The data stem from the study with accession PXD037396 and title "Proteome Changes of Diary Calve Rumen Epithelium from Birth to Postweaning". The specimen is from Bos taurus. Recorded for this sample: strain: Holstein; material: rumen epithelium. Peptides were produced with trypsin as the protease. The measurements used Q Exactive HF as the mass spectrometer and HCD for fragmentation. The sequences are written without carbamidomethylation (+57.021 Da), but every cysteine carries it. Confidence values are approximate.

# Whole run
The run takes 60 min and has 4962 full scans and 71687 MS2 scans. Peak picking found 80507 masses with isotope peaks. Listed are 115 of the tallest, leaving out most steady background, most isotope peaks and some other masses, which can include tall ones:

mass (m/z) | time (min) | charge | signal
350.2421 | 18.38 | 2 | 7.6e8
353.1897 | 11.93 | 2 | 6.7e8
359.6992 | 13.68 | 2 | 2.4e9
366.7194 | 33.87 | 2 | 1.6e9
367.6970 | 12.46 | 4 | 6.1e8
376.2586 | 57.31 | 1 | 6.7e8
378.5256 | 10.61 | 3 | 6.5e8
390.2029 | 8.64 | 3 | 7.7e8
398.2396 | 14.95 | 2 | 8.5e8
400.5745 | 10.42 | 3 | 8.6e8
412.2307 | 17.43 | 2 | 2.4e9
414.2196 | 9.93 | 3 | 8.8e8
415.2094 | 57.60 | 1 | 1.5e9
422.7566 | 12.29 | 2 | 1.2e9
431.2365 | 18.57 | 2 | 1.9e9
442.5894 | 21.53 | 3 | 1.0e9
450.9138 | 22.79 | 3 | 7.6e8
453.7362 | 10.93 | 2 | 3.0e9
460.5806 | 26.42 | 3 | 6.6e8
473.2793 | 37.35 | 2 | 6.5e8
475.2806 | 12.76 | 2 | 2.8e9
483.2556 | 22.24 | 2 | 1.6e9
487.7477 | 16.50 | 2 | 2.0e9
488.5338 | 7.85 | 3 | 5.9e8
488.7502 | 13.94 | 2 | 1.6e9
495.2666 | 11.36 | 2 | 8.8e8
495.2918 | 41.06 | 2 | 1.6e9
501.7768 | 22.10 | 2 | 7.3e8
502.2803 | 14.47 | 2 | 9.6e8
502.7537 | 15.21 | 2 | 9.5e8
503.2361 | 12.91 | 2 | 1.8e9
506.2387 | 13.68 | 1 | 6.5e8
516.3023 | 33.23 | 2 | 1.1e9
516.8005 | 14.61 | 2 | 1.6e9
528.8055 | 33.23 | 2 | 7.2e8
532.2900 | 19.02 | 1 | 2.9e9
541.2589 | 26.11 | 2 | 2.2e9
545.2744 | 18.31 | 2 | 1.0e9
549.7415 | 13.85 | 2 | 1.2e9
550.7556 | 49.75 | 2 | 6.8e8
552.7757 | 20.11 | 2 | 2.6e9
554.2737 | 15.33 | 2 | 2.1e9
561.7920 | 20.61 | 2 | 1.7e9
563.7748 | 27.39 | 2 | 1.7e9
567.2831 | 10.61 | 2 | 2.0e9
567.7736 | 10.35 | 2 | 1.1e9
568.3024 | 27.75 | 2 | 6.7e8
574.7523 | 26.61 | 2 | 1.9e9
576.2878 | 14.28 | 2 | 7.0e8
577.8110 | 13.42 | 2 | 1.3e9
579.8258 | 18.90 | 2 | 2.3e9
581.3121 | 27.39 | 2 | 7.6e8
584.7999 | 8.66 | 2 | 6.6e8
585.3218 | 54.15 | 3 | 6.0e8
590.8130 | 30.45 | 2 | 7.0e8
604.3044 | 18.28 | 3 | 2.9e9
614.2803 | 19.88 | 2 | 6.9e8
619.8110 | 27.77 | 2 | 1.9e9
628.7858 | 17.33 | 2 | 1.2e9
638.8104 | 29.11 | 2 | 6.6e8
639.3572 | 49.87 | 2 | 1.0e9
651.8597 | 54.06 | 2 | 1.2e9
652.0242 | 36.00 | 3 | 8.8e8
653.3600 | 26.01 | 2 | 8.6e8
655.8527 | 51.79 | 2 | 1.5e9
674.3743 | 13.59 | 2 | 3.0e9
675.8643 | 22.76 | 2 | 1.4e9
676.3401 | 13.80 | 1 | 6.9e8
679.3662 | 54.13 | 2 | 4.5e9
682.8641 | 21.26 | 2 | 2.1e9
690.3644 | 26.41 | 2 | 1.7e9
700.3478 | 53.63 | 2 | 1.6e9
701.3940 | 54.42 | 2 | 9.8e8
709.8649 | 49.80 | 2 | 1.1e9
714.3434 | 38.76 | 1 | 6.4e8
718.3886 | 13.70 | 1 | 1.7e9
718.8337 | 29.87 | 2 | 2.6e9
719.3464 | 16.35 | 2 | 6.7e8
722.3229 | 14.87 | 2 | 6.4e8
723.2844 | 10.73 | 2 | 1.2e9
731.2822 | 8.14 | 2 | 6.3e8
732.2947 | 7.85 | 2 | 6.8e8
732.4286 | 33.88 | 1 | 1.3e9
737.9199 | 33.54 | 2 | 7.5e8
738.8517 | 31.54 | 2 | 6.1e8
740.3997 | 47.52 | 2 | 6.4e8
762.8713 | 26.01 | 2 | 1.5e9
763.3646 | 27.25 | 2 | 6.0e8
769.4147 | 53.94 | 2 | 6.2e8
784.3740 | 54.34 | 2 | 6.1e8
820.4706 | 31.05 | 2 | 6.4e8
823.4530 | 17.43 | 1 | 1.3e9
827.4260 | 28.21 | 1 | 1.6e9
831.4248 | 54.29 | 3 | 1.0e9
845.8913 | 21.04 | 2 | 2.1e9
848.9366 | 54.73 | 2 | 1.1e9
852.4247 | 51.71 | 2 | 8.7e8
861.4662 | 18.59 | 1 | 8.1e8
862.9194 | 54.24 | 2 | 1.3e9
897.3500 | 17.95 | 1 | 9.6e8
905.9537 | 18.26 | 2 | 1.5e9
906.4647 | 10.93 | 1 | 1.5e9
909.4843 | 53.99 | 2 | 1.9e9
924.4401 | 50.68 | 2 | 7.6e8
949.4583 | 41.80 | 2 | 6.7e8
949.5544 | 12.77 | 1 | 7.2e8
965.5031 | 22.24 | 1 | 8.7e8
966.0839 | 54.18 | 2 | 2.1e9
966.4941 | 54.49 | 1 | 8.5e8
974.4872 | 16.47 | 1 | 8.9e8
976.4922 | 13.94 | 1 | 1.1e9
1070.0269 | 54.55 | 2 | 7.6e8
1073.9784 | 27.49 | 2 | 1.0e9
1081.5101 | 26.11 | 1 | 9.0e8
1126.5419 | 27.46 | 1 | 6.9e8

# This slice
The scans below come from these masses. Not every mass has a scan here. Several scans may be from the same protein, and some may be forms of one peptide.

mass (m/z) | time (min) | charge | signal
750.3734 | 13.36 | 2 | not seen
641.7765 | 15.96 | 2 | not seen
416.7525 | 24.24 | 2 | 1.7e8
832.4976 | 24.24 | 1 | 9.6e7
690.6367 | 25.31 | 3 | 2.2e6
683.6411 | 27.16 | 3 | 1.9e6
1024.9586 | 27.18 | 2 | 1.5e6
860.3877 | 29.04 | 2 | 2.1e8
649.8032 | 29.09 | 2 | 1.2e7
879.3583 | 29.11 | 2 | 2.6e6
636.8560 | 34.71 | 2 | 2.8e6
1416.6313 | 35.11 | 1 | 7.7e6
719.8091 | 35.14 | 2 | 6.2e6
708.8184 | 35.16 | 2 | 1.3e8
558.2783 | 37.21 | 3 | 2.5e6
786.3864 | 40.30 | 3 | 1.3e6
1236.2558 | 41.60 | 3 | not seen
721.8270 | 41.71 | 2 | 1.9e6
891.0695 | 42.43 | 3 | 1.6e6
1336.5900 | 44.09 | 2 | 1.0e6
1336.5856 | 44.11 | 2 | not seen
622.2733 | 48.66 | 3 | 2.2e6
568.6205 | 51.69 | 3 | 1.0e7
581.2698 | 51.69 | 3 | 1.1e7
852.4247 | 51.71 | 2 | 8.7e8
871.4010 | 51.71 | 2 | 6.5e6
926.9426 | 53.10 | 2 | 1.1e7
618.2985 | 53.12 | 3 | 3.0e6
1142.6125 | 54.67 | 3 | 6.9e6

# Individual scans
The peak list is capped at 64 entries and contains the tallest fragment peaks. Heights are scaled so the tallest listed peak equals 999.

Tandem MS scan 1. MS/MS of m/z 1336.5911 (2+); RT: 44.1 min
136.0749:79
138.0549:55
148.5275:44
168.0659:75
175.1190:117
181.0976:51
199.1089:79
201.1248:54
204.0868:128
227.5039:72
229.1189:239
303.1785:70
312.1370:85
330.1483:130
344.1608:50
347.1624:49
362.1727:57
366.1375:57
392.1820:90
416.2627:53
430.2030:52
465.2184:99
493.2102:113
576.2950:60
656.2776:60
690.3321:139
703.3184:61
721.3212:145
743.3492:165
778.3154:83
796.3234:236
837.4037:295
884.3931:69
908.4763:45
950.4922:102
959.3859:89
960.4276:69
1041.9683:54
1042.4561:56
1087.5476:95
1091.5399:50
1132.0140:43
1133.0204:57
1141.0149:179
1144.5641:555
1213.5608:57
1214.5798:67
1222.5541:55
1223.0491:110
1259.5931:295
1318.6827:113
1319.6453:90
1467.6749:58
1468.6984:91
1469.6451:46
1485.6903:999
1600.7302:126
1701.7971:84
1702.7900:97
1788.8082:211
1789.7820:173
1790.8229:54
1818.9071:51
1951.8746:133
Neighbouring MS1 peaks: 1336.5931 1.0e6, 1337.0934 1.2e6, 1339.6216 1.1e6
Interpretation: VEYPTMYSTDPEN[Deamidated]GHIFNCIQR 99%
Peak assignments:
| m/z | ion |
|---|---|
| 136.0749 | immonium Y |
| 175.1190 | y1 |
| 181.0976 | int(PT-H2O) |
| 199.1089 | int(PT) |
| 201.1248 | a2 |
| 229.1189 | b2 |
| 303.1785 | y2 |
| 312.1370 | int(PTM-H2O) |
| 330.1483 | int(PTM) |
| 344.1608 | int(YPT-H2O) |
| 362.1727 | int(YPT) |
| 392.1820 | b3 |
| 416.2627 | y3 |
| 493.2102 | int(YPTM) |
| 576.2950 | y4 |
| 690.3321 | y5 |
| 703.3184 | b6-H2O |
| 721.3212 | b6 |
| 743.3492 | y12^2+ |
| 837.4037 | y6 |
| 884.3931 | b7 |
| 950.4922 | y7 |
| 1041.9683 | y17^2+ |
| 1087.5476 | y8 |
| 1132.0140 | y19-H2O^2+ |
| 1141.0149 | y19^2+ |
| 1144.5641 | y9 |
| 1222.5541 | y20^2+ |
| 1223.0491 | y20^2+ iso1 |
| 1259.5931 | y10 |
| 1467.6749 | y12-H2O |
| 1485.6903 | y12 |
| 1600.7302 | y13 |
| 1701.7971 | y14 |
| 1702.7900 | y14 iso1 |
| 1788.8082 | y15 |
| 1951.8746 | y16 |

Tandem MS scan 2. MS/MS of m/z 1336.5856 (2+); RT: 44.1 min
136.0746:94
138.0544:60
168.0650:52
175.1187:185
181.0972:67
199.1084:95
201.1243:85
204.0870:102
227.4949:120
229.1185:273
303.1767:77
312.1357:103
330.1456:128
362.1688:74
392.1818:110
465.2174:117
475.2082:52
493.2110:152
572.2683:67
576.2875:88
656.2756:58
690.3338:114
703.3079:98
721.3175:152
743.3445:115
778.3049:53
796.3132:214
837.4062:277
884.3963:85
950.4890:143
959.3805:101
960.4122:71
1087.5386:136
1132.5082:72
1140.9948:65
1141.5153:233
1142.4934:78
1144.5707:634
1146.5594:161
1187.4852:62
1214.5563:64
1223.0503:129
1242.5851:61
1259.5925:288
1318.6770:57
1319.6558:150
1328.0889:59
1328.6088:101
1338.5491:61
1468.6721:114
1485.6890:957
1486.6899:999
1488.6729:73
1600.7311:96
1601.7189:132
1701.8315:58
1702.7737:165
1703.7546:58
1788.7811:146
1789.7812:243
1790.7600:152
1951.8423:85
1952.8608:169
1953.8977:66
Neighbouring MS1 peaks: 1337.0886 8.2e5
The same precursor as scan 1 and at about the same time. Shared peaks include scan 1's y9, y10, y12, y12^2+, y13, y15, y16 and y19^2+.
Interpretation: VEYPTMYSTDPEN[Deamidated]GHIFNCIQR 99%
Peak assignments:
| m/z | ion |
|---|---|
| 136.0746 | immonium Y |
| 175.1187 | y1 |
| 181.0972 | int(PT-H2O) |
| 199.1084 | int(PT) |
| 201.1243 | a2 |
| 229.1185 | b2 |
| 303.1767 | y2 |
| 312.1357 | int(PTM-H2O) |
| 330.1456 | int(PTM) |
| 362.1688 | int(YPT) |
| 392.1818 | b3 |
| 493.2110 | int(YPTM) |
| 572.2683 | b5-H2O |
| 576.2875 | y4 |
| 690.3338 | y5 |
| 703.3079 | b6-H2O |
| 721.3175 | b6 |
| 743.3445 | y12^2+ |
| 837.4062 | y6 |
| 884.3963 | b7 |
| 950.4890 | y7 |
| 1087.5386 | y8 |
| 1132.5082 | y19-NH3^2+ |
| 1140.9948 | y19^2+ |
| 1144.5707 | y9 |
| 1187.4852 | b10 |
| 1242.5851 | y10-NH3 |
| 1259.5925 | y10 |
| 1328.0889 | p-NH3^2+ |
| 1468.6721 | y12-NH3 |
| 1485.6890 | y12 |
| 1486.6899 | y12 iso1 |
| 1600.7311 | y13 |
| 1788.7811 | y15 |
| 1789.7812 | y15 iso1 |
| 1951.8423 | y16 |
| 1952.8608 | y16 iso1 |

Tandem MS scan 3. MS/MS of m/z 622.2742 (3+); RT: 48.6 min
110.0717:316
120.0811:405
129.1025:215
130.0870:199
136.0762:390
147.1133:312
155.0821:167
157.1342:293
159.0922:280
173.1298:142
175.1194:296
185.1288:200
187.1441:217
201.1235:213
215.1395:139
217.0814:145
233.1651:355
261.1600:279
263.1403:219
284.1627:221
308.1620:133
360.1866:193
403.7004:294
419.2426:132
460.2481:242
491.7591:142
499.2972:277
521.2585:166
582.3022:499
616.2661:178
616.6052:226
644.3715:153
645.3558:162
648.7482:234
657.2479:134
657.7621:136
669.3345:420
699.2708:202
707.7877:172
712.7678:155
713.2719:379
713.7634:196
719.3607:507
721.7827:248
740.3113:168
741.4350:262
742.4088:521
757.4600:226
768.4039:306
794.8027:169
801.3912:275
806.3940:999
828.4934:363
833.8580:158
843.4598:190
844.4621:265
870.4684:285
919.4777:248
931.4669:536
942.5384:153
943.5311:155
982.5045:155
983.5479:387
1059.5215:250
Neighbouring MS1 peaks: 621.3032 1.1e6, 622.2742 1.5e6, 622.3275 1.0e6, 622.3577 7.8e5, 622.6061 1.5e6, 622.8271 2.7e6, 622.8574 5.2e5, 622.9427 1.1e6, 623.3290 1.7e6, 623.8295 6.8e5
Interpretation: unassigned

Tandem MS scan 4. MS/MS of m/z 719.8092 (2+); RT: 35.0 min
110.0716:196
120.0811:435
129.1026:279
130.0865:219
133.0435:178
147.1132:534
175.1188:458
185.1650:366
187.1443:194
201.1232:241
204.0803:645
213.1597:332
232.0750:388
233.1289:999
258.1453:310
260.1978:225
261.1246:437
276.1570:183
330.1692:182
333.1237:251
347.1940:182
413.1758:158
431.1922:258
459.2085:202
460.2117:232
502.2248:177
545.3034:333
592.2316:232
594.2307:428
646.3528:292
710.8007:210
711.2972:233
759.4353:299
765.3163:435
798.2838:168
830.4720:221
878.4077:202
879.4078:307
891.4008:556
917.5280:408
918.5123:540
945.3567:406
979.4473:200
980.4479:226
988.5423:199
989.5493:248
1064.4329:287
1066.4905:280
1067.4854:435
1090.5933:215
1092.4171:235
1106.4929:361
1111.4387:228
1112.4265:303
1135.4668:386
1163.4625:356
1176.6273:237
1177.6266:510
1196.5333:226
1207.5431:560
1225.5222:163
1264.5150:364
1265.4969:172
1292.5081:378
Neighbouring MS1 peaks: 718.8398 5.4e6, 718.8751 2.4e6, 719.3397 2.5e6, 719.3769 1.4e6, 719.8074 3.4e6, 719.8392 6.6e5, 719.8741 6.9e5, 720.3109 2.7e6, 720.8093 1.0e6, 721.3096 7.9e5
Interpretation: no confident match

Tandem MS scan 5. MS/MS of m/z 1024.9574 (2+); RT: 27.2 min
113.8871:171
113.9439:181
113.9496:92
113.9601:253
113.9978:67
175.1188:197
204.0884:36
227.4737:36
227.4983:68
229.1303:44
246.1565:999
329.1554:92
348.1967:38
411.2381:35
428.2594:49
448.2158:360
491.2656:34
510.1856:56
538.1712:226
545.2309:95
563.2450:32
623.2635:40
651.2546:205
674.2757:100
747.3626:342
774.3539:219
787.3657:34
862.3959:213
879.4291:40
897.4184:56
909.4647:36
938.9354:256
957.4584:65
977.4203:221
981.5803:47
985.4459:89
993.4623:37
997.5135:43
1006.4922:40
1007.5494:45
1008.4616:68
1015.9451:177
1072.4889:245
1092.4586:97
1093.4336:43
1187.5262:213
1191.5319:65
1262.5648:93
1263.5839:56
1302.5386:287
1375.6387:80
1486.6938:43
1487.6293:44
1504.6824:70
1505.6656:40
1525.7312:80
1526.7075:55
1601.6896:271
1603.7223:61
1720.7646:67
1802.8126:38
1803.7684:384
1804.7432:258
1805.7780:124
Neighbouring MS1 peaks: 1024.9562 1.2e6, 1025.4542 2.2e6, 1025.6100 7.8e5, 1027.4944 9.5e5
Interpretation: GDRSEELAVN[Deamidated]DDLADSDAR 99%
Peak assignments:
| m/z | ion |
|---|---|
| 175.1188 | y1 |
| 229.1303 | y2-NH3 |
| 246.1565 | y2 |
| 329.1554 | b3 |
| 448.2158 | y4 |
| 545.2309 | b5 |
| 563.2450 | y5 |
| 623.2635 | y12-NH3^2+ |
| 674.2757 | b6 |
| 747.3626 | y7 |
| 787.3657 | b7 |
| 862.3959 | y8 |
| 938.9354 | y17^2+ |
| 957.4584 | b9 |
| 977.4203 | y9 |
| 1015.9451 | p-H2O^2+ |
| 1072.4889 | b10 |
| 1092.4586 | y10 |
| 1187.5262 | b11 |
| 1191.5319 | y11 |
| 1262.5648 | y12 |
| 1302.5386 | b12 |
| 1375.6387 | y13 |
| 1486.6938 | b14 |
| 1487.6293 | y14-NH3 |
| 1504.6824 | y14 |
| 1601.6896 | b15 |
| 1720.7646 | y16 |
| 1803.7684 | b17 |

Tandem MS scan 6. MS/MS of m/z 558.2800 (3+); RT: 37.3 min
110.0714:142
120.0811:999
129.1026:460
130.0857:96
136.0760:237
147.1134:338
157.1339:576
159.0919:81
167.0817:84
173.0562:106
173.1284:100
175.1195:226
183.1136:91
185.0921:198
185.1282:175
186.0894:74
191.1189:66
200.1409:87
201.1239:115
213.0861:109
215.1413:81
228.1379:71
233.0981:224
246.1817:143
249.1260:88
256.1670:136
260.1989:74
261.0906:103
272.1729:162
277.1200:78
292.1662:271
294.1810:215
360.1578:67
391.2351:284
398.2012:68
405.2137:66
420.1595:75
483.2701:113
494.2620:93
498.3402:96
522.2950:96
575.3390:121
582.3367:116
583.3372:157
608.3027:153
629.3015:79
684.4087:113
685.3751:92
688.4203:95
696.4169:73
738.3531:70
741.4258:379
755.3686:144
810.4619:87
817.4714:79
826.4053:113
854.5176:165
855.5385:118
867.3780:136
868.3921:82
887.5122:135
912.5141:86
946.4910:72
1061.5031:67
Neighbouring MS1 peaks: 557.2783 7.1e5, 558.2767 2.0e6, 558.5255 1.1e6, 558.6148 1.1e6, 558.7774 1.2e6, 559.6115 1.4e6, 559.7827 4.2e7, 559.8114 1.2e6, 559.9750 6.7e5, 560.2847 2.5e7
Interpretation: AISPDKDNFYFEVK 90%
Peak assignments:
| m/z | ion |
|---|---|
| 120.0811 | immonium F |
| 129.1026 | y1-H2O |
| 130.0857 | y1-NH3 |
| 136.0760 | immonium Y |
| 147.1134 | y1 |
| 157.1339 | a2 |
| 185.1282 | b2 |
| 246.1817 | y2 |
| 522.2950 | y4 |
| 1061.5031 | y8 |

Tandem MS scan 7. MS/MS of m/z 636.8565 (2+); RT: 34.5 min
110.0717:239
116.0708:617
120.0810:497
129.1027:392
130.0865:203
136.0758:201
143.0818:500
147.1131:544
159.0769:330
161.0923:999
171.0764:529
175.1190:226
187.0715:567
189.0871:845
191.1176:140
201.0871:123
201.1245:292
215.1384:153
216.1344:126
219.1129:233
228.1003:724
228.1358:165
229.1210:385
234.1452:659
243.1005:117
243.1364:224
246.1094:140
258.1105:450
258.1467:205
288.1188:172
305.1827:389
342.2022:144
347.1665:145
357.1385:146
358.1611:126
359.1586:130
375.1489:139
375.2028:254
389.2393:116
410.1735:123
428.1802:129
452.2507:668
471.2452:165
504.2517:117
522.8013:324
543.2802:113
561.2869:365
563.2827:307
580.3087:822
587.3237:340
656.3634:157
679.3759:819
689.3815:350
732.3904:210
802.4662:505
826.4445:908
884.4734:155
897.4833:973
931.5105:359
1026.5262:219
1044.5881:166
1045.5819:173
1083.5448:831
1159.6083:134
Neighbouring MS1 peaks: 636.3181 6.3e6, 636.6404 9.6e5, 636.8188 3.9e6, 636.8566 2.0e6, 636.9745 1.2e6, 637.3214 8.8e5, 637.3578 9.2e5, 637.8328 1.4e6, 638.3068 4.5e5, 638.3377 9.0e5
Interpretation: LDLELKGDIEK 99%
Peak assignments:
| m/z | ion |
|---|---|
| 129.1027 | y1-H2O |
| 130.0865 | y1-NH3 |
| 147.1131 | y1 |
| 201.1245 | a2 |
| 229.1210 | b2 |
| 258.1467 | y2-H2O |
| 342.2022 | b3 |
| 358.1611 | int(DLE) |
| 389.2393 | y3 |
| 471.2452 | b4 |
| 522.8013 | y9^2+ |
| 543.2802 | y5-H2O |
| 561.2869 | y5 |
| 580.3087 | y10^2+ |
| 689.3815 | y6 |
| 802.4662 | y7 |
| 884.4734 | b8 |
| 931.5105 | y8 |
| 1044.5881 | y9 |
| 1159.6083 | y10 |

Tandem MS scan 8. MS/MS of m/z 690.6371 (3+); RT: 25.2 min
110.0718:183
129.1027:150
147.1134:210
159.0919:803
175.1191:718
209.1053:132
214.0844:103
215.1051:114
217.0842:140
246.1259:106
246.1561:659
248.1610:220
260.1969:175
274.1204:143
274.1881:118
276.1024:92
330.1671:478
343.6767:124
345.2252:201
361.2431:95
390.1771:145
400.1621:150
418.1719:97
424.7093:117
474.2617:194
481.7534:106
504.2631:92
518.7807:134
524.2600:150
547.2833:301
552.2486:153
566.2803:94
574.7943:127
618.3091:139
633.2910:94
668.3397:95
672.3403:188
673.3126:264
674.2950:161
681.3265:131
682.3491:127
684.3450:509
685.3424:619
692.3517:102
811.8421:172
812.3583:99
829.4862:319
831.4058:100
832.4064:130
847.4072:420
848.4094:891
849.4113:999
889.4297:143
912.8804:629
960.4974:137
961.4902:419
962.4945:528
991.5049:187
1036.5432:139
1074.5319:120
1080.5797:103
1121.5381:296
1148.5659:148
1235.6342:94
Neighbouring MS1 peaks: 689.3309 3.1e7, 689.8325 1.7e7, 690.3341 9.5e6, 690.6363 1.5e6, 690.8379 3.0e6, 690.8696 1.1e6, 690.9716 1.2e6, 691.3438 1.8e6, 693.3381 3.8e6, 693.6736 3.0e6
Interpretation: unidentified

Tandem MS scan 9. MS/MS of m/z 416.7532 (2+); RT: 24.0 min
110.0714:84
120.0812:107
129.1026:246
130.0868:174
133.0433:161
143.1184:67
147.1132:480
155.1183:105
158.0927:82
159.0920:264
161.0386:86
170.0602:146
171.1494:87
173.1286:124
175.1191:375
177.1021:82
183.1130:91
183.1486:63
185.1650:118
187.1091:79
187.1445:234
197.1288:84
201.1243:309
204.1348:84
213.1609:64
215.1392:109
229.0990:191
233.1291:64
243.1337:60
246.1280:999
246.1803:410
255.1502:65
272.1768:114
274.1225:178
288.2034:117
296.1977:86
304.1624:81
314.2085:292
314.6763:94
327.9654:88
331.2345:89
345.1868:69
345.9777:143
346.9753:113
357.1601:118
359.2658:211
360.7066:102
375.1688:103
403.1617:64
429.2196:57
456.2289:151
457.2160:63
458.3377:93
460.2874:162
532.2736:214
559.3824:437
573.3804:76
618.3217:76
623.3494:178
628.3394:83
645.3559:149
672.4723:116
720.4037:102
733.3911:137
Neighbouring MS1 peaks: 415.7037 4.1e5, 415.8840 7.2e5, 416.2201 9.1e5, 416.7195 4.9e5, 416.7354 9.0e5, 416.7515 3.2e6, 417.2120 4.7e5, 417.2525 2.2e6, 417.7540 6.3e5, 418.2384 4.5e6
Interpretation: CLTVIVK 99%
Peak assignments:
| m/z | ion |
|---|---|
| 129.1026 | y1-H2O |
| 130.0868 | y1-NH3 |
| 133.0433 | a1 |
| 147.1132 | y1 |
| 246.1280 | a2 |
| 246.1803 | y2 |
| 274.1225 | b2 |
| 296.1977 | int(LTV-H2O) |
| 314.2085 | int(LTV) |
| 357.1601 | b3-H2O |
| 359.2658 | y3 |
| 375.1688 | b3 |
| 456.2289 | b4-H2O |
| 458.3377 | y4 |
| 559.3824 | y5 |
| 672.4723 | y6 |

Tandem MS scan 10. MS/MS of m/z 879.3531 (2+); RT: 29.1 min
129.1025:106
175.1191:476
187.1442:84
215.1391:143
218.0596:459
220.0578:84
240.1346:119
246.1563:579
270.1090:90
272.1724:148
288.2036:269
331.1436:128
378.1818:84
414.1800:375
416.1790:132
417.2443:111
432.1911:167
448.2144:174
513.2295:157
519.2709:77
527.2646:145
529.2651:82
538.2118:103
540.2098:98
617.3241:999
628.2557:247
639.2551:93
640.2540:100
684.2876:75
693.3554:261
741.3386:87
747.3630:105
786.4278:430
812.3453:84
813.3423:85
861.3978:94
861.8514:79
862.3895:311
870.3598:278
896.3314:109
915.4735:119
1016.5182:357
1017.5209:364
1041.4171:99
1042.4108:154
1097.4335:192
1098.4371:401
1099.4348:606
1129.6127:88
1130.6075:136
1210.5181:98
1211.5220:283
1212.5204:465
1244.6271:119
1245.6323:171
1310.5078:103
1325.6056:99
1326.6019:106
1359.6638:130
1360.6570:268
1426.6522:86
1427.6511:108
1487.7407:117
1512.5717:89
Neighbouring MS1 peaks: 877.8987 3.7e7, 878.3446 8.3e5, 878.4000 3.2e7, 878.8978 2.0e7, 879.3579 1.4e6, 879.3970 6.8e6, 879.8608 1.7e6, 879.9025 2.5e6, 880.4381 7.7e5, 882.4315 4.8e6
Interpretation: no peptide assigned

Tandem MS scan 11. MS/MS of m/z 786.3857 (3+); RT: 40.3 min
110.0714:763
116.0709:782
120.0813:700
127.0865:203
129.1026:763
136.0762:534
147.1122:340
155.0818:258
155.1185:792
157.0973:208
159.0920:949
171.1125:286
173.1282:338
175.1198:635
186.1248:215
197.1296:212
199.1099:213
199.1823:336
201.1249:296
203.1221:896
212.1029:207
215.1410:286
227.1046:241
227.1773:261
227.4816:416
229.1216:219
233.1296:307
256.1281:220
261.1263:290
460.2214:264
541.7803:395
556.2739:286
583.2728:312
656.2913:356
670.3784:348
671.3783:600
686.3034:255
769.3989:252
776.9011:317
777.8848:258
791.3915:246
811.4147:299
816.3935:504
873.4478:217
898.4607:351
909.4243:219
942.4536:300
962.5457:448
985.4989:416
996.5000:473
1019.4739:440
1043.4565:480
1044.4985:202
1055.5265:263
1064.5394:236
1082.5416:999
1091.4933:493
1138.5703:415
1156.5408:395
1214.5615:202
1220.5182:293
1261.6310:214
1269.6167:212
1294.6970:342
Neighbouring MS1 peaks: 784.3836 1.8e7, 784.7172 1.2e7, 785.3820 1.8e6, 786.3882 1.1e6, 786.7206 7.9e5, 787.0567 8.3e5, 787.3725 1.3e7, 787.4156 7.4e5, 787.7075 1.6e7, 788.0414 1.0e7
Interpretation: GPGSAVSPYPTFNPSSDVEALHK 90%
Peak assignments:
| m/z | ion |
|---|---|
| 110.0714 | immonium H |
| 120.0813 | immonium F |
| 127.0865 | a2 |
| 129.1026 | y1-H2O |
| 136.0762 | immonium Y |
| 147.1122 | y1 |
| 155.0818 | b2 |
| 212.1029 | b3 |
| 460.2214 | int(PTFN) |
| 541.7803 | y10^2+ |
| 556.2739 | b7 |
| 811.4147 | y7 |
| 816.3935 | b9 |
| 898.4607 | y8 |
| 985.4989 | y9 |
| 1064.5394 | y10-H2O |
| 1082.5416 | y10 |

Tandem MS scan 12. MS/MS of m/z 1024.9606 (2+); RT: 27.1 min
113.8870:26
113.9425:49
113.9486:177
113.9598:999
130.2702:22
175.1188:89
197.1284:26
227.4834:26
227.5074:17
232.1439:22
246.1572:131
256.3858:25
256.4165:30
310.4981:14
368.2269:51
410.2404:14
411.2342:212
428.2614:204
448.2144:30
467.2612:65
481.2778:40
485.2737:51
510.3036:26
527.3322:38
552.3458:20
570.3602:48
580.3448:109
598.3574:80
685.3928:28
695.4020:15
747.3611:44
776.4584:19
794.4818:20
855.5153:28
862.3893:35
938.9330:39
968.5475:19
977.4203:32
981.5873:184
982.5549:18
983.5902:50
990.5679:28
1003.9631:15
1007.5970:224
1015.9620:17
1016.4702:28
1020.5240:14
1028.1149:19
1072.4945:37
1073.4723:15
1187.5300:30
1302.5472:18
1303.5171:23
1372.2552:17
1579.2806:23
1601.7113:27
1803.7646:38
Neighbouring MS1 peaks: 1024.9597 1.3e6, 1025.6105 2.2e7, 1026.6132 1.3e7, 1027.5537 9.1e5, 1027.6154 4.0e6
The same precursor as scan 5 and at about the same time. Recurring here: that scan's b17, y1, y2, y4, y7, y8, y9 and y17^2+.
Interpretation: GDRSEELAVN[Deamidated]DDLADSDAR 75%
Peak assignments:
| m/z | ion |
|---|---|
| 175.1188 | y1 |
| 246.1572 | y2 |
| 448.2144 | y4 |
| 747.3611 | y7 |
| 862.3893 | y8 |
| 938.9330 | y17^2+ |
| 977.4203 | y9 |
| 1015.9620 | p-H2O^2+ |
| 1016.4702 | p-H2O^2+ iso1 |
| 1072.4945 | b10 |
| 1187.5300 | b11 |
| 1302.5472 | b12 |
| 1601.7113 | b15 |
| 1803.7646 | b17 |

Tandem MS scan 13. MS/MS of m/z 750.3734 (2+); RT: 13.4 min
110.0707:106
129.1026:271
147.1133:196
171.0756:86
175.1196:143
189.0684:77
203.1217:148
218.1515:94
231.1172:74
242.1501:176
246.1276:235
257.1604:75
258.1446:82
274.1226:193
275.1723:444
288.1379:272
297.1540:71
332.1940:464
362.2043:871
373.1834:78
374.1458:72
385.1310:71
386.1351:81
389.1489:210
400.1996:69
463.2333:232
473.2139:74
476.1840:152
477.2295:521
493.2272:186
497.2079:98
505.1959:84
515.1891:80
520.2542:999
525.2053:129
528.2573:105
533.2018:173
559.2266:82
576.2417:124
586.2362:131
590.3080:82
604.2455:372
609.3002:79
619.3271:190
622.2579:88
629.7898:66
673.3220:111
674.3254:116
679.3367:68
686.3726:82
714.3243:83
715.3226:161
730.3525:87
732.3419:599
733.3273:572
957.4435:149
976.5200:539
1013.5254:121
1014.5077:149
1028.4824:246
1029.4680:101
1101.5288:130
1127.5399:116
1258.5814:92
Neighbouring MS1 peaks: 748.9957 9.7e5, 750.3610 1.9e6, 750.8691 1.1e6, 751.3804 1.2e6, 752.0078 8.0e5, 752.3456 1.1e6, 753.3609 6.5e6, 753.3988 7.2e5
Interpretation: AAVMVASHNEDTVR 90%
Peak assignments:
| m/z | ion |
|---|---|
| 110.0707 | immonium H |
| 175.1196 | y1 |
| 242.1501 | b3 |
| 257.1604 | y2-NH3 |
| 373.1834 | b4 |
| 629.7898 | y11^2+ |
| 679.3367 | y12^2+ |
| 957.4435 | y8 |
| 1028.4824 | y9 |
| 1127.5399 | y10 |
| 1258.5814 | y11 |

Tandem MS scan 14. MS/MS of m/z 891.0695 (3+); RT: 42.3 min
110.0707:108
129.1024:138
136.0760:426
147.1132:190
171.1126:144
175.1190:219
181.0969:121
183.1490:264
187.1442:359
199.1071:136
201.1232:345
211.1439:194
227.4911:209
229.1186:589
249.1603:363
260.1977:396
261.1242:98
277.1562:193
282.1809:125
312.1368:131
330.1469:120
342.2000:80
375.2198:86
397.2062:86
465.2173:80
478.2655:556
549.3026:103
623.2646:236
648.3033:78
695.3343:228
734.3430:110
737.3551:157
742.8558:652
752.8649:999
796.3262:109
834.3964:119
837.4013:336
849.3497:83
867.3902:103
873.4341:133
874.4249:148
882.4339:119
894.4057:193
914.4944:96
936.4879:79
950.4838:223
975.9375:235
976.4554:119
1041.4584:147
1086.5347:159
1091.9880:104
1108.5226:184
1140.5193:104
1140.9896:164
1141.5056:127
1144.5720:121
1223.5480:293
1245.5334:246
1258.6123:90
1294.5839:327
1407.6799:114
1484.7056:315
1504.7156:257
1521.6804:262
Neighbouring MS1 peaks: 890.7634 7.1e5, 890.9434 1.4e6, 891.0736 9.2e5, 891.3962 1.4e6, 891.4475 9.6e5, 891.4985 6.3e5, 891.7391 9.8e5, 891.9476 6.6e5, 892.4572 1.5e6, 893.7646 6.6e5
Relative to scan 2, the neutral mass is about 0.97 Da lighter. Recurring here: that scan's b2, y1, y6, y7 and y9. Moved by the same mass, divided by the ion's charge: scan 2's y10 to 1258.6123, y12 to 1484.7056, y12^2+ to 742.8558, y19^2+ to 1140.5193.
Interpretation: VEYPTMYSTDPENGHIFNCIQR 99%
Peak assignments:
| m/z | ion |
|---|---|
| 110.0707 | immonium H |
| 136.0760 | immonium Y |
| 175.1190 | y1 |
| 201.1232 | a2 |
| 229.1186 | b2 |
| 312.1368 | int(PTM-H2O) |
| 330.1469 | int(PTM) |
| 734.3430 | y12-NH3^2+ |
| 742.8558 | y12^2+ |
| 837.4013 | y6 |
| 894.4057 | y15^2+ |
| 950.4838 | y7 |
| 975.9375 | y16^2+ |
| 1041.4584 | y17^2+ |
| 1091.9880 | y18^2+ |
| 1140.5193 | y19^2+ |
| 1144.5720 | y9 |
| 1258.6123 | y10 |
| 1484.7056 | y12 |

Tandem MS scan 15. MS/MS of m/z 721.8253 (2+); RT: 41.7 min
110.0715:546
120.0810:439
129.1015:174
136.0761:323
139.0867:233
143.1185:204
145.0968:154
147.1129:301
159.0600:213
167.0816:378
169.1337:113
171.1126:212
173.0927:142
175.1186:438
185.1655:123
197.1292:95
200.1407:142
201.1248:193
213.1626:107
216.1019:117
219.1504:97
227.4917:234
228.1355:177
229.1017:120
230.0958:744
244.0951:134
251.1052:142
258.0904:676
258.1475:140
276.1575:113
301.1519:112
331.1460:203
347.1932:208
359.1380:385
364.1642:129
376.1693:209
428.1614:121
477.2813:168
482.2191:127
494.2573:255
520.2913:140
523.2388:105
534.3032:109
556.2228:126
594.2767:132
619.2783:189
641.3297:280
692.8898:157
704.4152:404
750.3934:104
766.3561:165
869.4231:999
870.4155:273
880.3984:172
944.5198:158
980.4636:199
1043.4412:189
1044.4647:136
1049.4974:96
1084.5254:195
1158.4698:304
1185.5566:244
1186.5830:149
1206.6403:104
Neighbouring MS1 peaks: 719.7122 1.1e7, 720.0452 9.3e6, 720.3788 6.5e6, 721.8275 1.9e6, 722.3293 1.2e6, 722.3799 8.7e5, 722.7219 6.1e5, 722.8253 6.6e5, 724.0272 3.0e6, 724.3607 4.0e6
Interpretation: [Delta:H(2)C(2)]-CATSQPMFFAEK 90%
Peak assignments:
| m/z | ion |
|---|---|
| 120.0810 | immonium F |
| 129.1015 | y1-H2O |
| 145.0968 | int(AT-CO) |
| 147.1129 | y1 |
| 159.0600 | a1 |
| 173.0927 | int(AT) |
| 229.1017 | int(PM) |
| 230.0958 | a2 |
| 258.0904 | b2 |
| 258.1475 | y2-H2O |
| 276.1575 | y2 |
| 331.1460 | a3 |
| 347.1932 | y3 |
| 359.1380 | b3 |
| 376.1693 | int(PMF) |
| 428.1614 | b4-H2O |
| 494.2573 | y4 |
| 523.2388 | int(PMFF) |
| 556.2228 | b5-H2O |
| 594.2767 | int(PMFFA) |
| 641.3297 | y5 |
| 869.4231 | y7 |
| 980.4636 | y8-NH3 |
| 1084.5254 | y9 |
| 1185.5566 | y10 |

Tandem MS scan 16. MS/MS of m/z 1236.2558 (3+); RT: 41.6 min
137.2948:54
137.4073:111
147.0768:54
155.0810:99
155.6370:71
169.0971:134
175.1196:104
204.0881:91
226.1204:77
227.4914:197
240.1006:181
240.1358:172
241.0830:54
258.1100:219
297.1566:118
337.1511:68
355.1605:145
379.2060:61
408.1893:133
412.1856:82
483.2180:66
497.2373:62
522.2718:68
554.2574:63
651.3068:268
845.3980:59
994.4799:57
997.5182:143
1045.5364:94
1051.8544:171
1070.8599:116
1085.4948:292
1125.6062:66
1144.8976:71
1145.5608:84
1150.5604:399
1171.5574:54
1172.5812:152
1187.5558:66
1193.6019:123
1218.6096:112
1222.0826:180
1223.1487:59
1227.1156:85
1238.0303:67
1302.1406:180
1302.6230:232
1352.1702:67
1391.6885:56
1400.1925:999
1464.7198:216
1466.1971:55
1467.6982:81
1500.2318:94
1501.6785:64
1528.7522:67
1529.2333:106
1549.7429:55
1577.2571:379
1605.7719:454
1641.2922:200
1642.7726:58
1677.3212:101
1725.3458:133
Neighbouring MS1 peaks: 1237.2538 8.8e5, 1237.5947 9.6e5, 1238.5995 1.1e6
Interpretation: EQPAAGPGAEPVCGPAETARPPVPAVDFGNTQEAYR 90%
Peak assignments:
| m/z | ion |
|---|---|
| 155.0810 | int(GP) |
| 169.0971 | int(PA) |
| 175.1196 | y1 |
| 226.1204 | int(QP) |
| 240.1006 | b2-H2O |
| 240.1358 | int(PAA) |
| 241.0830 | b2-NH3 |
| 258.1100 | b2 |
| 297.1566 | int(QPA) |
| 337.1511 | b3-H2O |
| 355.1605 | b3 |
| 408.1893 | b4-H2O |
| 497.2373 | b5 |
| 554.2574 | b6 |
| 651.3068 | b7 |
| 1085.4948 | y9 |
| 1150.5604 | y34^3+ |
| 1193.6019 | y22^2+ |
| 1222.0826 | y23^2+ |
| 1302.1406 | y24^2+ |
| 1302.6230 | b27-H2O^2+ |
| 1391.6885 | y26-NH3^2+ |
| 1400.1925 | y26^2+ |
| 1464.7198 | y27^2+ |
| 1467.6982 | y13 |
| 1500.2318 | y28^2+ |
| 1528.7522 | y29^2+ |
| 1549.7429 | y14-NH3 |
| 1577.2571 | y30^2+ |
| 1605.7719 | y31^2+ |
| 1641.2922 | y32^2+ |
| 1725.3458 | y34^2+ |

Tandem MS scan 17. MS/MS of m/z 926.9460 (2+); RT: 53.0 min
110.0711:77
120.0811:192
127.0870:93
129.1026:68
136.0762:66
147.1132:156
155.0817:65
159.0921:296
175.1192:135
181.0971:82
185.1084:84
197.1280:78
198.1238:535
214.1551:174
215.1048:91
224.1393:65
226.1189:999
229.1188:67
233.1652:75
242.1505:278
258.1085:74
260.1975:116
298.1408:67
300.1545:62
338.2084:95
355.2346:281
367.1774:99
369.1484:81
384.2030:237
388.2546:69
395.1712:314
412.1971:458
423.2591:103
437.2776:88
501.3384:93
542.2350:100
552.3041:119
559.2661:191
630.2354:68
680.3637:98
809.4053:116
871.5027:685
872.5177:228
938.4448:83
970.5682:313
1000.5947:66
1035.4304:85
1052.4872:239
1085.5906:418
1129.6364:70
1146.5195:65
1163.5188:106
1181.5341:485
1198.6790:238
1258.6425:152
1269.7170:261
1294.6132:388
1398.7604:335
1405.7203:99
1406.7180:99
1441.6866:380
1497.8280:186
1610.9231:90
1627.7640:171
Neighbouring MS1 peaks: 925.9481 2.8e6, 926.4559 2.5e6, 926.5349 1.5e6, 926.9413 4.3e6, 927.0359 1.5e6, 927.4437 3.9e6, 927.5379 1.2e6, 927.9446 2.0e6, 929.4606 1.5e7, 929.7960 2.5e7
Interpretation: [Delta:H(2)C(2)]-QAWFIENEEQEYIK 90%
Peak assignments:
| m/z | ion |
|---|---|
| 120.0811 | immonium F |
| 127.0870 | a1 |
| 129.1026 | y1-H2O |
| 136.0762 | immonium Y |
| 147.1132 | y1 |
| 155.0817 | b1 |
| 159.0921 | immonium W |
| 198.1238 | a2 |
| 226.1189 | b2 |
| 258.1085 | int(EQ) |
| 260.1975 | y2 |
| 384.2030 | a3 |
| 395.1712 | b3-NH3 |
| 412.1971 | b3 |
| 423.2591 | y3 |
| 542.2350 | b4-NH3 |
| 552.3041 | y4 |
| 559.2661 | b4 |
| 680.3637 | y5 |
| 809.4053 | y6 |
| 938.4448 | y7 |
| 1052.4872 | y8 |
| 1163.5188 | y9-H2O |
| 1181.5341 | y9 |
| 1294.6132 | y10 |
| 1441.6866 | y11 |
| 1627.7640 | y12 |

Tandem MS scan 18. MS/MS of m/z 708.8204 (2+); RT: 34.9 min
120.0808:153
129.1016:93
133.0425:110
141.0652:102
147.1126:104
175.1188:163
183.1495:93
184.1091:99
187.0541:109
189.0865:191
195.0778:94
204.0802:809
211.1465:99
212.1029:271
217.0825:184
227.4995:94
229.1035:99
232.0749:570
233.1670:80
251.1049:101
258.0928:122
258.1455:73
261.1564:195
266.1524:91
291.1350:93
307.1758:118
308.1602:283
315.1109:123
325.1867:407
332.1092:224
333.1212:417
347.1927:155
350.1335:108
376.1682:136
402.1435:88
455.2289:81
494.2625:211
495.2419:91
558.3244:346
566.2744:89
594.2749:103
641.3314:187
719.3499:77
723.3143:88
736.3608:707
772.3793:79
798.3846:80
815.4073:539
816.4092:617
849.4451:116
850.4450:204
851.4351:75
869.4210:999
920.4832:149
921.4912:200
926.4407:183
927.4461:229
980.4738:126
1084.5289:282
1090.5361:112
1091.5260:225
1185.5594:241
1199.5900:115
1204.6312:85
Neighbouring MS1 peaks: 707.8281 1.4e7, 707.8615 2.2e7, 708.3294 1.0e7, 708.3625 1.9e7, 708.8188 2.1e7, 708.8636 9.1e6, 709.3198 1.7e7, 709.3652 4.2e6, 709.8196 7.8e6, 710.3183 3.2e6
Against scan 15, the neutral mass is about 26.01 Da lighter. Recurring here: scan 15's y1, y3, y4, y5, y7, y9 and y10. Moved by the same mass: that scan's b2 to 232.0749, b3 to 333.1212.
Interpretation: CATSQPMFFAEK 99%
Peak assignments:
| m/z | ion |
|---|---|
| 120.0808 | immonium F |
| 129.1016 | y1-H2O |
| 133.0425 | a1 |
| 147.1126 | y1 |
| 204.0802 | a2 |
| 232.0749 | b2 |
| 258.1455 | y2-H2O |
| 315.1109 | b3-H2O |
| 333.1212 | b3 |
| 347.1927 | y3 |
| 376.1682 | int(PMF) |
| 402.1435 | b4-H2O |
| 494.2625 | y4 |
| 594.2749 | int(PMFFA) |
| 641.3314 | y5 |
| 723.3143 | int(PMFFAE) |
| 772.3793 | y6 |
| 869.4210 | y7 |
| 1084.5289 | y9 |
| 1185.5594 | y10 |
Apparently also in the isolation window: NPLFQPCPSLNK, charge 2, m/z 707.86; its peaks: b2 212.1029, y2 261.1564, b3 325.1867, y5 558.3244, y7 815.4073, y9 1090.5361

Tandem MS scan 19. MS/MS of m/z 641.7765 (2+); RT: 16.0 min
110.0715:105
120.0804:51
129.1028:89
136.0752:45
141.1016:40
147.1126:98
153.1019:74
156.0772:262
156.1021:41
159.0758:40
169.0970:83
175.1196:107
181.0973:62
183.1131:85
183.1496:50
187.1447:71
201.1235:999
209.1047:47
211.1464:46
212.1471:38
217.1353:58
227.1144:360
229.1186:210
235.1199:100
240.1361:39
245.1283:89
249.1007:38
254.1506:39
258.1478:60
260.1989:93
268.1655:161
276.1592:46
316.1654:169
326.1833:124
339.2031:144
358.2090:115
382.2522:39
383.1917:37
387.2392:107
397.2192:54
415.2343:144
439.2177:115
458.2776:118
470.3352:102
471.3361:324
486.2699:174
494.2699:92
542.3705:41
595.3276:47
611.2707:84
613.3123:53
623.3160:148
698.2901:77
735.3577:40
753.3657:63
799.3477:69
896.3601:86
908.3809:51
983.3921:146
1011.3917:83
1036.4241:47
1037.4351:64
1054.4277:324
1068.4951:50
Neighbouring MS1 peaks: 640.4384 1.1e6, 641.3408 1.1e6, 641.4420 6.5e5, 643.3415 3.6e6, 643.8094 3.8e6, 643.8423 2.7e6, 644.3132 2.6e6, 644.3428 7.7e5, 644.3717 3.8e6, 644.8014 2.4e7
Interpretation: DIASD[Dehydrated]TSGDYEK 75%; else DIAS[Dehydrated]DTSGDYEK 10%
Peak assignments (first sequence):
| m/z | ion |
|---|---|
| 129.1028 | y1-H2O |
| 136.0752 | immonium Y |
| 147.1126 | y1 |
| 201.1235 | a2 |
| 229.1186 | b2 |
| 258.1478 | y2-H2O |
| 276.1592 | y2 |
| 439.2177 | y3 |
| 611.2707 | y5 |
| 698.2901 | y6 |
| 799.3477 | y7 |
| 896.3601 | y8 |
| 983.3921 | y9 |
| 1036.4241 | y10-H2O |
| 1054.4277 | y10 |

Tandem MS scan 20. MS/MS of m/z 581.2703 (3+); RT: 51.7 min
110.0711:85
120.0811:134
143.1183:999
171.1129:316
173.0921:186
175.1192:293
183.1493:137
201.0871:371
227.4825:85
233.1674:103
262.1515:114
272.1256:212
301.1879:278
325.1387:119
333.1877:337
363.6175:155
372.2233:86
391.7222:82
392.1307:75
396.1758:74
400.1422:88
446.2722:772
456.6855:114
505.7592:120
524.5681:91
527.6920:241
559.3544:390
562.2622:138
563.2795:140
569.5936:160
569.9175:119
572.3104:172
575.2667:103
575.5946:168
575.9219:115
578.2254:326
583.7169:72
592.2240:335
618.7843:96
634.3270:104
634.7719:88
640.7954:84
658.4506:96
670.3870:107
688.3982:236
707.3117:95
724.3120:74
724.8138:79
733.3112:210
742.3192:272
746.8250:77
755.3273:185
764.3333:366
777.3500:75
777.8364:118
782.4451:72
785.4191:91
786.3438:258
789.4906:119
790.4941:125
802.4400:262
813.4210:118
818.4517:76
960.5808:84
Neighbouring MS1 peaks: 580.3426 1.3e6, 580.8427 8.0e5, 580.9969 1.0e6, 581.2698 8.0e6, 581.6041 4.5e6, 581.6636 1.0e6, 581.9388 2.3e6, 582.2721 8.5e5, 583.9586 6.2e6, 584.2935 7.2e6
Interpretation: GLGTDEDTLNEILASR with a calcium ion in place of two protons (+37.947 Da); the site is not settled 90%
Peak assignments:
| m/z | ion |
|---|---|
| 143.1183 | a2 |
| 171.1129 | b2 |
| 175.1192 | y1 |
| 262.1515 | y2 |
| 333.1877 | y3 |
| 446.2722 | y4 |
| 524.5681 | y14^3+ |
| 559.3544 | y5 |
| 562.2622 | y15^3+ |
| 575.2667 | p-H2O^3+ |
| 575.5946 | p-NH3^3+ |
| 640.7954 | y11-H2O^2+ |
| 670.3870 | y6-H2O |
| 688.3982 | y6 |
| 707.3117 | y12^2+ |
| 777.8364 | y14-NH3^2+ |
| 785.4191 | y7-NH3 |
| 786.3438 | y14^2+ |
| 802.4400 | y7 |

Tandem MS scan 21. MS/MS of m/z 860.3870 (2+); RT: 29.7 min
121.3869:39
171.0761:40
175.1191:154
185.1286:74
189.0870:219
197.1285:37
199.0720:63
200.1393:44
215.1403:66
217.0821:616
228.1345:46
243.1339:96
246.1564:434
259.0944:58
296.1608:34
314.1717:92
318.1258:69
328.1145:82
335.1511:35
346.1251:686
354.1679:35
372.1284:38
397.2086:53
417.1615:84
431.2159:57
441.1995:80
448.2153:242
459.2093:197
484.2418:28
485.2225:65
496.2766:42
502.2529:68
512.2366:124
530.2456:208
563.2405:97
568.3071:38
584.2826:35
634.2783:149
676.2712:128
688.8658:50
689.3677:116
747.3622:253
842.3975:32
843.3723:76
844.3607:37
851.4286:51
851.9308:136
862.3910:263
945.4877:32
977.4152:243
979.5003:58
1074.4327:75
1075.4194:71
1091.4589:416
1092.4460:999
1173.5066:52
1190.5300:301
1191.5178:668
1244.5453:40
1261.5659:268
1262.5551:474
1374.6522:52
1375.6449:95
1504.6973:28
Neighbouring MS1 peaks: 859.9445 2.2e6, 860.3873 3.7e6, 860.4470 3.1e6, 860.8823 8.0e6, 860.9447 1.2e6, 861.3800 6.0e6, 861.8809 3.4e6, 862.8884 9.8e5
Relative to scan 5, this peptide measures about 329.14 Da lighter. Recurring here: that scan's y1, y2, y4, y5, y7, y8 and y9.
Interpretation: SEELAVNDDLADSDAR 99%
Peak assignments:
| m/z | ion |
|---|---|
| 175.1191 | y1 |
| 185.1286 | int(LA) |
| 189.0870 | a2 |
| 199.0720 | b2-H2O |
| 215.1403 | int(EL-CO) |
| 217.0821 | b2 |
| 243.1339 | int(EL) |
| 246.1564 | y2 |
| 259.0944 | int(EE) |
| 296.1608 | int(ELA-H2O) |
| 314.1717 | int(ELA) |
| 318.1258 | a3 |
| 328.1145 | b3-H2O |
| 346.1251 | b3 |
| 431.2159 | a4 |
| 441.1995 | b4-H2O |
| 448.2153 | y4 |
| 459.2093 | b4 |
| 502.2529 | a5 |
| 512.2366 | b5-H2O |
| 530.2456 | b5 |
| 563.2405 | y5 |
| 634.2783 | y6 |
| 747.3622 | y7 |
| 862.3910 | y8 |
| 977.4152 | y9 |
| 1074.4327 | y10-NH3 |
| 1091.4589 | y10 |
| 1173.5066 | y11-NH3 |
| 1190.5300 | y11 |
| 1244.5453 | y12-NH3 |
| 1261.5659 | y12 |
| 1374.6522 | y13 |

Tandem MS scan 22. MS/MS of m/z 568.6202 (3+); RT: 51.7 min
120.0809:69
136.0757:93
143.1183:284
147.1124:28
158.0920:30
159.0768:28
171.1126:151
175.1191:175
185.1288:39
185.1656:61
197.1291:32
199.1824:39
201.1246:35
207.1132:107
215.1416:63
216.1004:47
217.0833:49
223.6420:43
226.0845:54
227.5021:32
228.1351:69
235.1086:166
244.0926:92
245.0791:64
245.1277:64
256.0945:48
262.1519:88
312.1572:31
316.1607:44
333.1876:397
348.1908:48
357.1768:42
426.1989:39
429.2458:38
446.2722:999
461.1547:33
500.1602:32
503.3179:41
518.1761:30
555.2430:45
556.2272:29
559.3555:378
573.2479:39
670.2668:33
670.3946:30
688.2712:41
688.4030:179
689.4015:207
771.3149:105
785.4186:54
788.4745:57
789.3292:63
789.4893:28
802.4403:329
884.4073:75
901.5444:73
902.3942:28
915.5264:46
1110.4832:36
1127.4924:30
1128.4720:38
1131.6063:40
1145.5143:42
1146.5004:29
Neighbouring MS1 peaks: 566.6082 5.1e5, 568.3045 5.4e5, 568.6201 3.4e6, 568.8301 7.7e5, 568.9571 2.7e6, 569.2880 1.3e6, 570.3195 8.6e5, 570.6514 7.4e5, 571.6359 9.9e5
Against scan 20, the neutral mass is about 37.95 Da lighter. The peaks in common include scan 20's b2, y1, y2, y3, y4, y5, y6 and y7.
Interpretation: GLGTDEDTLNEILASR 99%
Peak assignments:
| m/z | ion |
|---|---|
| 143.1183 | a2 |
| 158.0920 | y1-NH3 |
| 159.0768 | int(GT) |
| 171.1126 | b2 |
| 175.1191 | y1 |
| 185.1288 | int(LA) |
| 217.0833 | int(TD) |
| 223.6420 | y4^2+ |
| 226.0845 | int(NE-H2O) |
| 228.1351 | b3 |
| 244.0926 | int(NE) |
| 245.0791 | int(DE) |
| 245.1277 | y2-NH3 |
| 262.1519 | y2 |
| 316.1607 | y3-NH3 |
| 333.1876 | y3 |
| 357.1768 | int(LNE) |
| 426.1989 | b5-H2O |
| 429.2458 | y4-NH3 |
| 446.2722 | y4 |
| 461.1547 | int(TDED) |
| 555.2430 | b6-H2O |
| 559.3555 | y5 |
| 573.2479 | b6 |
| 670.2668 | b7-H2O |
| 670.3946 | y6-H2O |
| 688.2712 | b7 |
| 688.4030 | y6 |
| 771.3149 | b8-H2O |
| 785.4186 | y7-NH3 |
| 789.3292 | b8 |
| 802.4403 | y7 |
| 884.4073 | b9-H2O |
| 902.3942 | b9 |
| 915.5264 | y8 |
| 1127.4924 | b11-H2O |
| 1128.4720 | b11-NH3 |
| 1131.6063 | y10 |
| 1145.5143 | b11 |

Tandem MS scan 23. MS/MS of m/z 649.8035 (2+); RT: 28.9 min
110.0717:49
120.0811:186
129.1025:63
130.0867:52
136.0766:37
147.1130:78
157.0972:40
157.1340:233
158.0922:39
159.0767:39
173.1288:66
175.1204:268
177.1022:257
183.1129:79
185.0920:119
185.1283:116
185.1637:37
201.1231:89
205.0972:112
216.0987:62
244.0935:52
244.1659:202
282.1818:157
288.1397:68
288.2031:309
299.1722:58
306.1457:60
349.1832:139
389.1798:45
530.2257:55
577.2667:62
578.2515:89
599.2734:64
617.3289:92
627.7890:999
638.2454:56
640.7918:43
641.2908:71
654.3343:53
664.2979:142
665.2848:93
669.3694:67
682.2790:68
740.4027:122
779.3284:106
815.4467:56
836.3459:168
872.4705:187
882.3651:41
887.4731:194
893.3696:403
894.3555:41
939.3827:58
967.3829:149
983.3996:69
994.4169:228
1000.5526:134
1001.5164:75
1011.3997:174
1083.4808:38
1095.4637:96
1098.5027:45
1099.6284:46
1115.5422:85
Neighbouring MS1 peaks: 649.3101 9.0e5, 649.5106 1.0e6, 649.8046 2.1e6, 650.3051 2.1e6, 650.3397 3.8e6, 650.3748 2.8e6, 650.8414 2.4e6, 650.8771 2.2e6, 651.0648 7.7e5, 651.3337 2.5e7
Interpretation: TPAQFDAEELR and a sodium ion in place of a proton (+21.982 Da), position not fixed by the fragments 90%
Peak assignments:
| m/z | ion |
|---|---|
| 120.0811 | immonium F |
| 158.0922 | y1-NH3 |
| 175.1204 | y1 |
| 288.2031 | y2 |
| 599.2734 | y10^2+ |
| 617.3289 | y5 |
| 640.7918 | p-H2O^2+ |
| 641.2908 | p-NH3^2+ |
| 682.2790 | b6 |
| 882.3651 | b8 |
| 1011.3997 | b9 |
| 1083.4808 | y9-NH3 |

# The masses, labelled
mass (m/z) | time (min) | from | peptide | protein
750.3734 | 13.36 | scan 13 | AAVMVASHNEDTVR | PRODH
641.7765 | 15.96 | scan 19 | DIASD[Dehydrated]TSGDYEK (site uncertain) | ANXA1
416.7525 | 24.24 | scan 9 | CLTVIVK | ANXA1
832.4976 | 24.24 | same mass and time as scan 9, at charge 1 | CLTVIVK | ANXA1
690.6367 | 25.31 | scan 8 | unknown | -
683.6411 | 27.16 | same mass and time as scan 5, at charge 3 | GDRSEELAVN[Deamidated]DDLADSDAR | ANXA1
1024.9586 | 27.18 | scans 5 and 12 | GDRSEELAVN[Deamidated]DDLADSDAR | ANXA1
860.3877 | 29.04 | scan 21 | SEELAVNDDLADSDAR | ANXA1
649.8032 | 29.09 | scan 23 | TPAQFDAEELR, carrying a sodium ion in place of a proton (+21.982 Da) at an undetermined site | ANXA1
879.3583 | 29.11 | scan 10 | unknown | -
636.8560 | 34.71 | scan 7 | LDLELKGDIEK | ANXA1
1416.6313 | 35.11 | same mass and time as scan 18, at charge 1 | CATSQPMFFAEK | ANXA1
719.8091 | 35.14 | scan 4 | unknown | -
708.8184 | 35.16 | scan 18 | CATSQPMFFAEK | ANXA1
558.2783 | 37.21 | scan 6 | AISPDKDNFYFEVK | NNT
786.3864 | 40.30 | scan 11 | GPGSAVSPYPTFNPSSDVEALHK | ANXA1
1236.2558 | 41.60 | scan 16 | EQPAAGPGAEPVCGPAETARPPVPAVDFGNTQEAYR | PRODH
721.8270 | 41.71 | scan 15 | [Delta:H(2)C(2)]-CATSQPMFFAEK | ANXA1
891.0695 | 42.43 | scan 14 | VEYPTMYSTDPENGHIFNCIQR | MGST3
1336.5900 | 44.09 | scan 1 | VEYPTMYSTDPEN[Deamidated]GHIFNCIQR | MGST3
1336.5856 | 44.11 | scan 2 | VEYPTMYSTDPEN[Deamidated]GHIFNCIQR | MGST3
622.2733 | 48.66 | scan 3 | unknown | -
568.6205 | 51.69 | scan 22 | GLGTDEDTLNEILASR | ANXA1
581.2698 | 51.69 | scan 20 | GLGTDEDTLNEILASR and a calcium ion in place of two protons (+37.947 Da), position not fixed by the fragments | ANXA1
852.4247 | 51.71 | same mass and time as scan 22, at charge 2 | GLGTDEDTLNEILASR | ANXA1
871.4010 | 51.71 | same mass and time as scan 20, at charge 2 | GLGTDEDTLNEILASR and a calcium ion in place of two protons (+37.947 Da), position not fixed by the fragments | ANXA1
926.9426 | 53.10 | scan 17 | [Delta:H(2)C(2)]-QAWFIENEEQEYIK | ANXA1
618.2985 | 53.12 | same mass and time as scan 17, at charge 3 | [Delta:H(2)C(2)]-QAWFIENEEQEYIK | ANXA1
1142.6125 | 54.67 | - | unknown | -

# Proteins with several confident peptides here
- Scans 5, 7, 9, 11, 15, 17, 18, 19, 20, 21, 22 and 23: 10 peptides of Annexin A1 (ANXA1, P46193). These scans cover residues 10-23, 31-53, 114-124, 129-144, 167-178, 186-204 and 252-281 of its 346 residues. Scan 12 may belong here too.
- Scans 13 and 16: 2 peptides of Proline dehydrogenase (PRODH, G3N3Y2). These scans cover residues 28-63 and 491-504 of its 640 residues.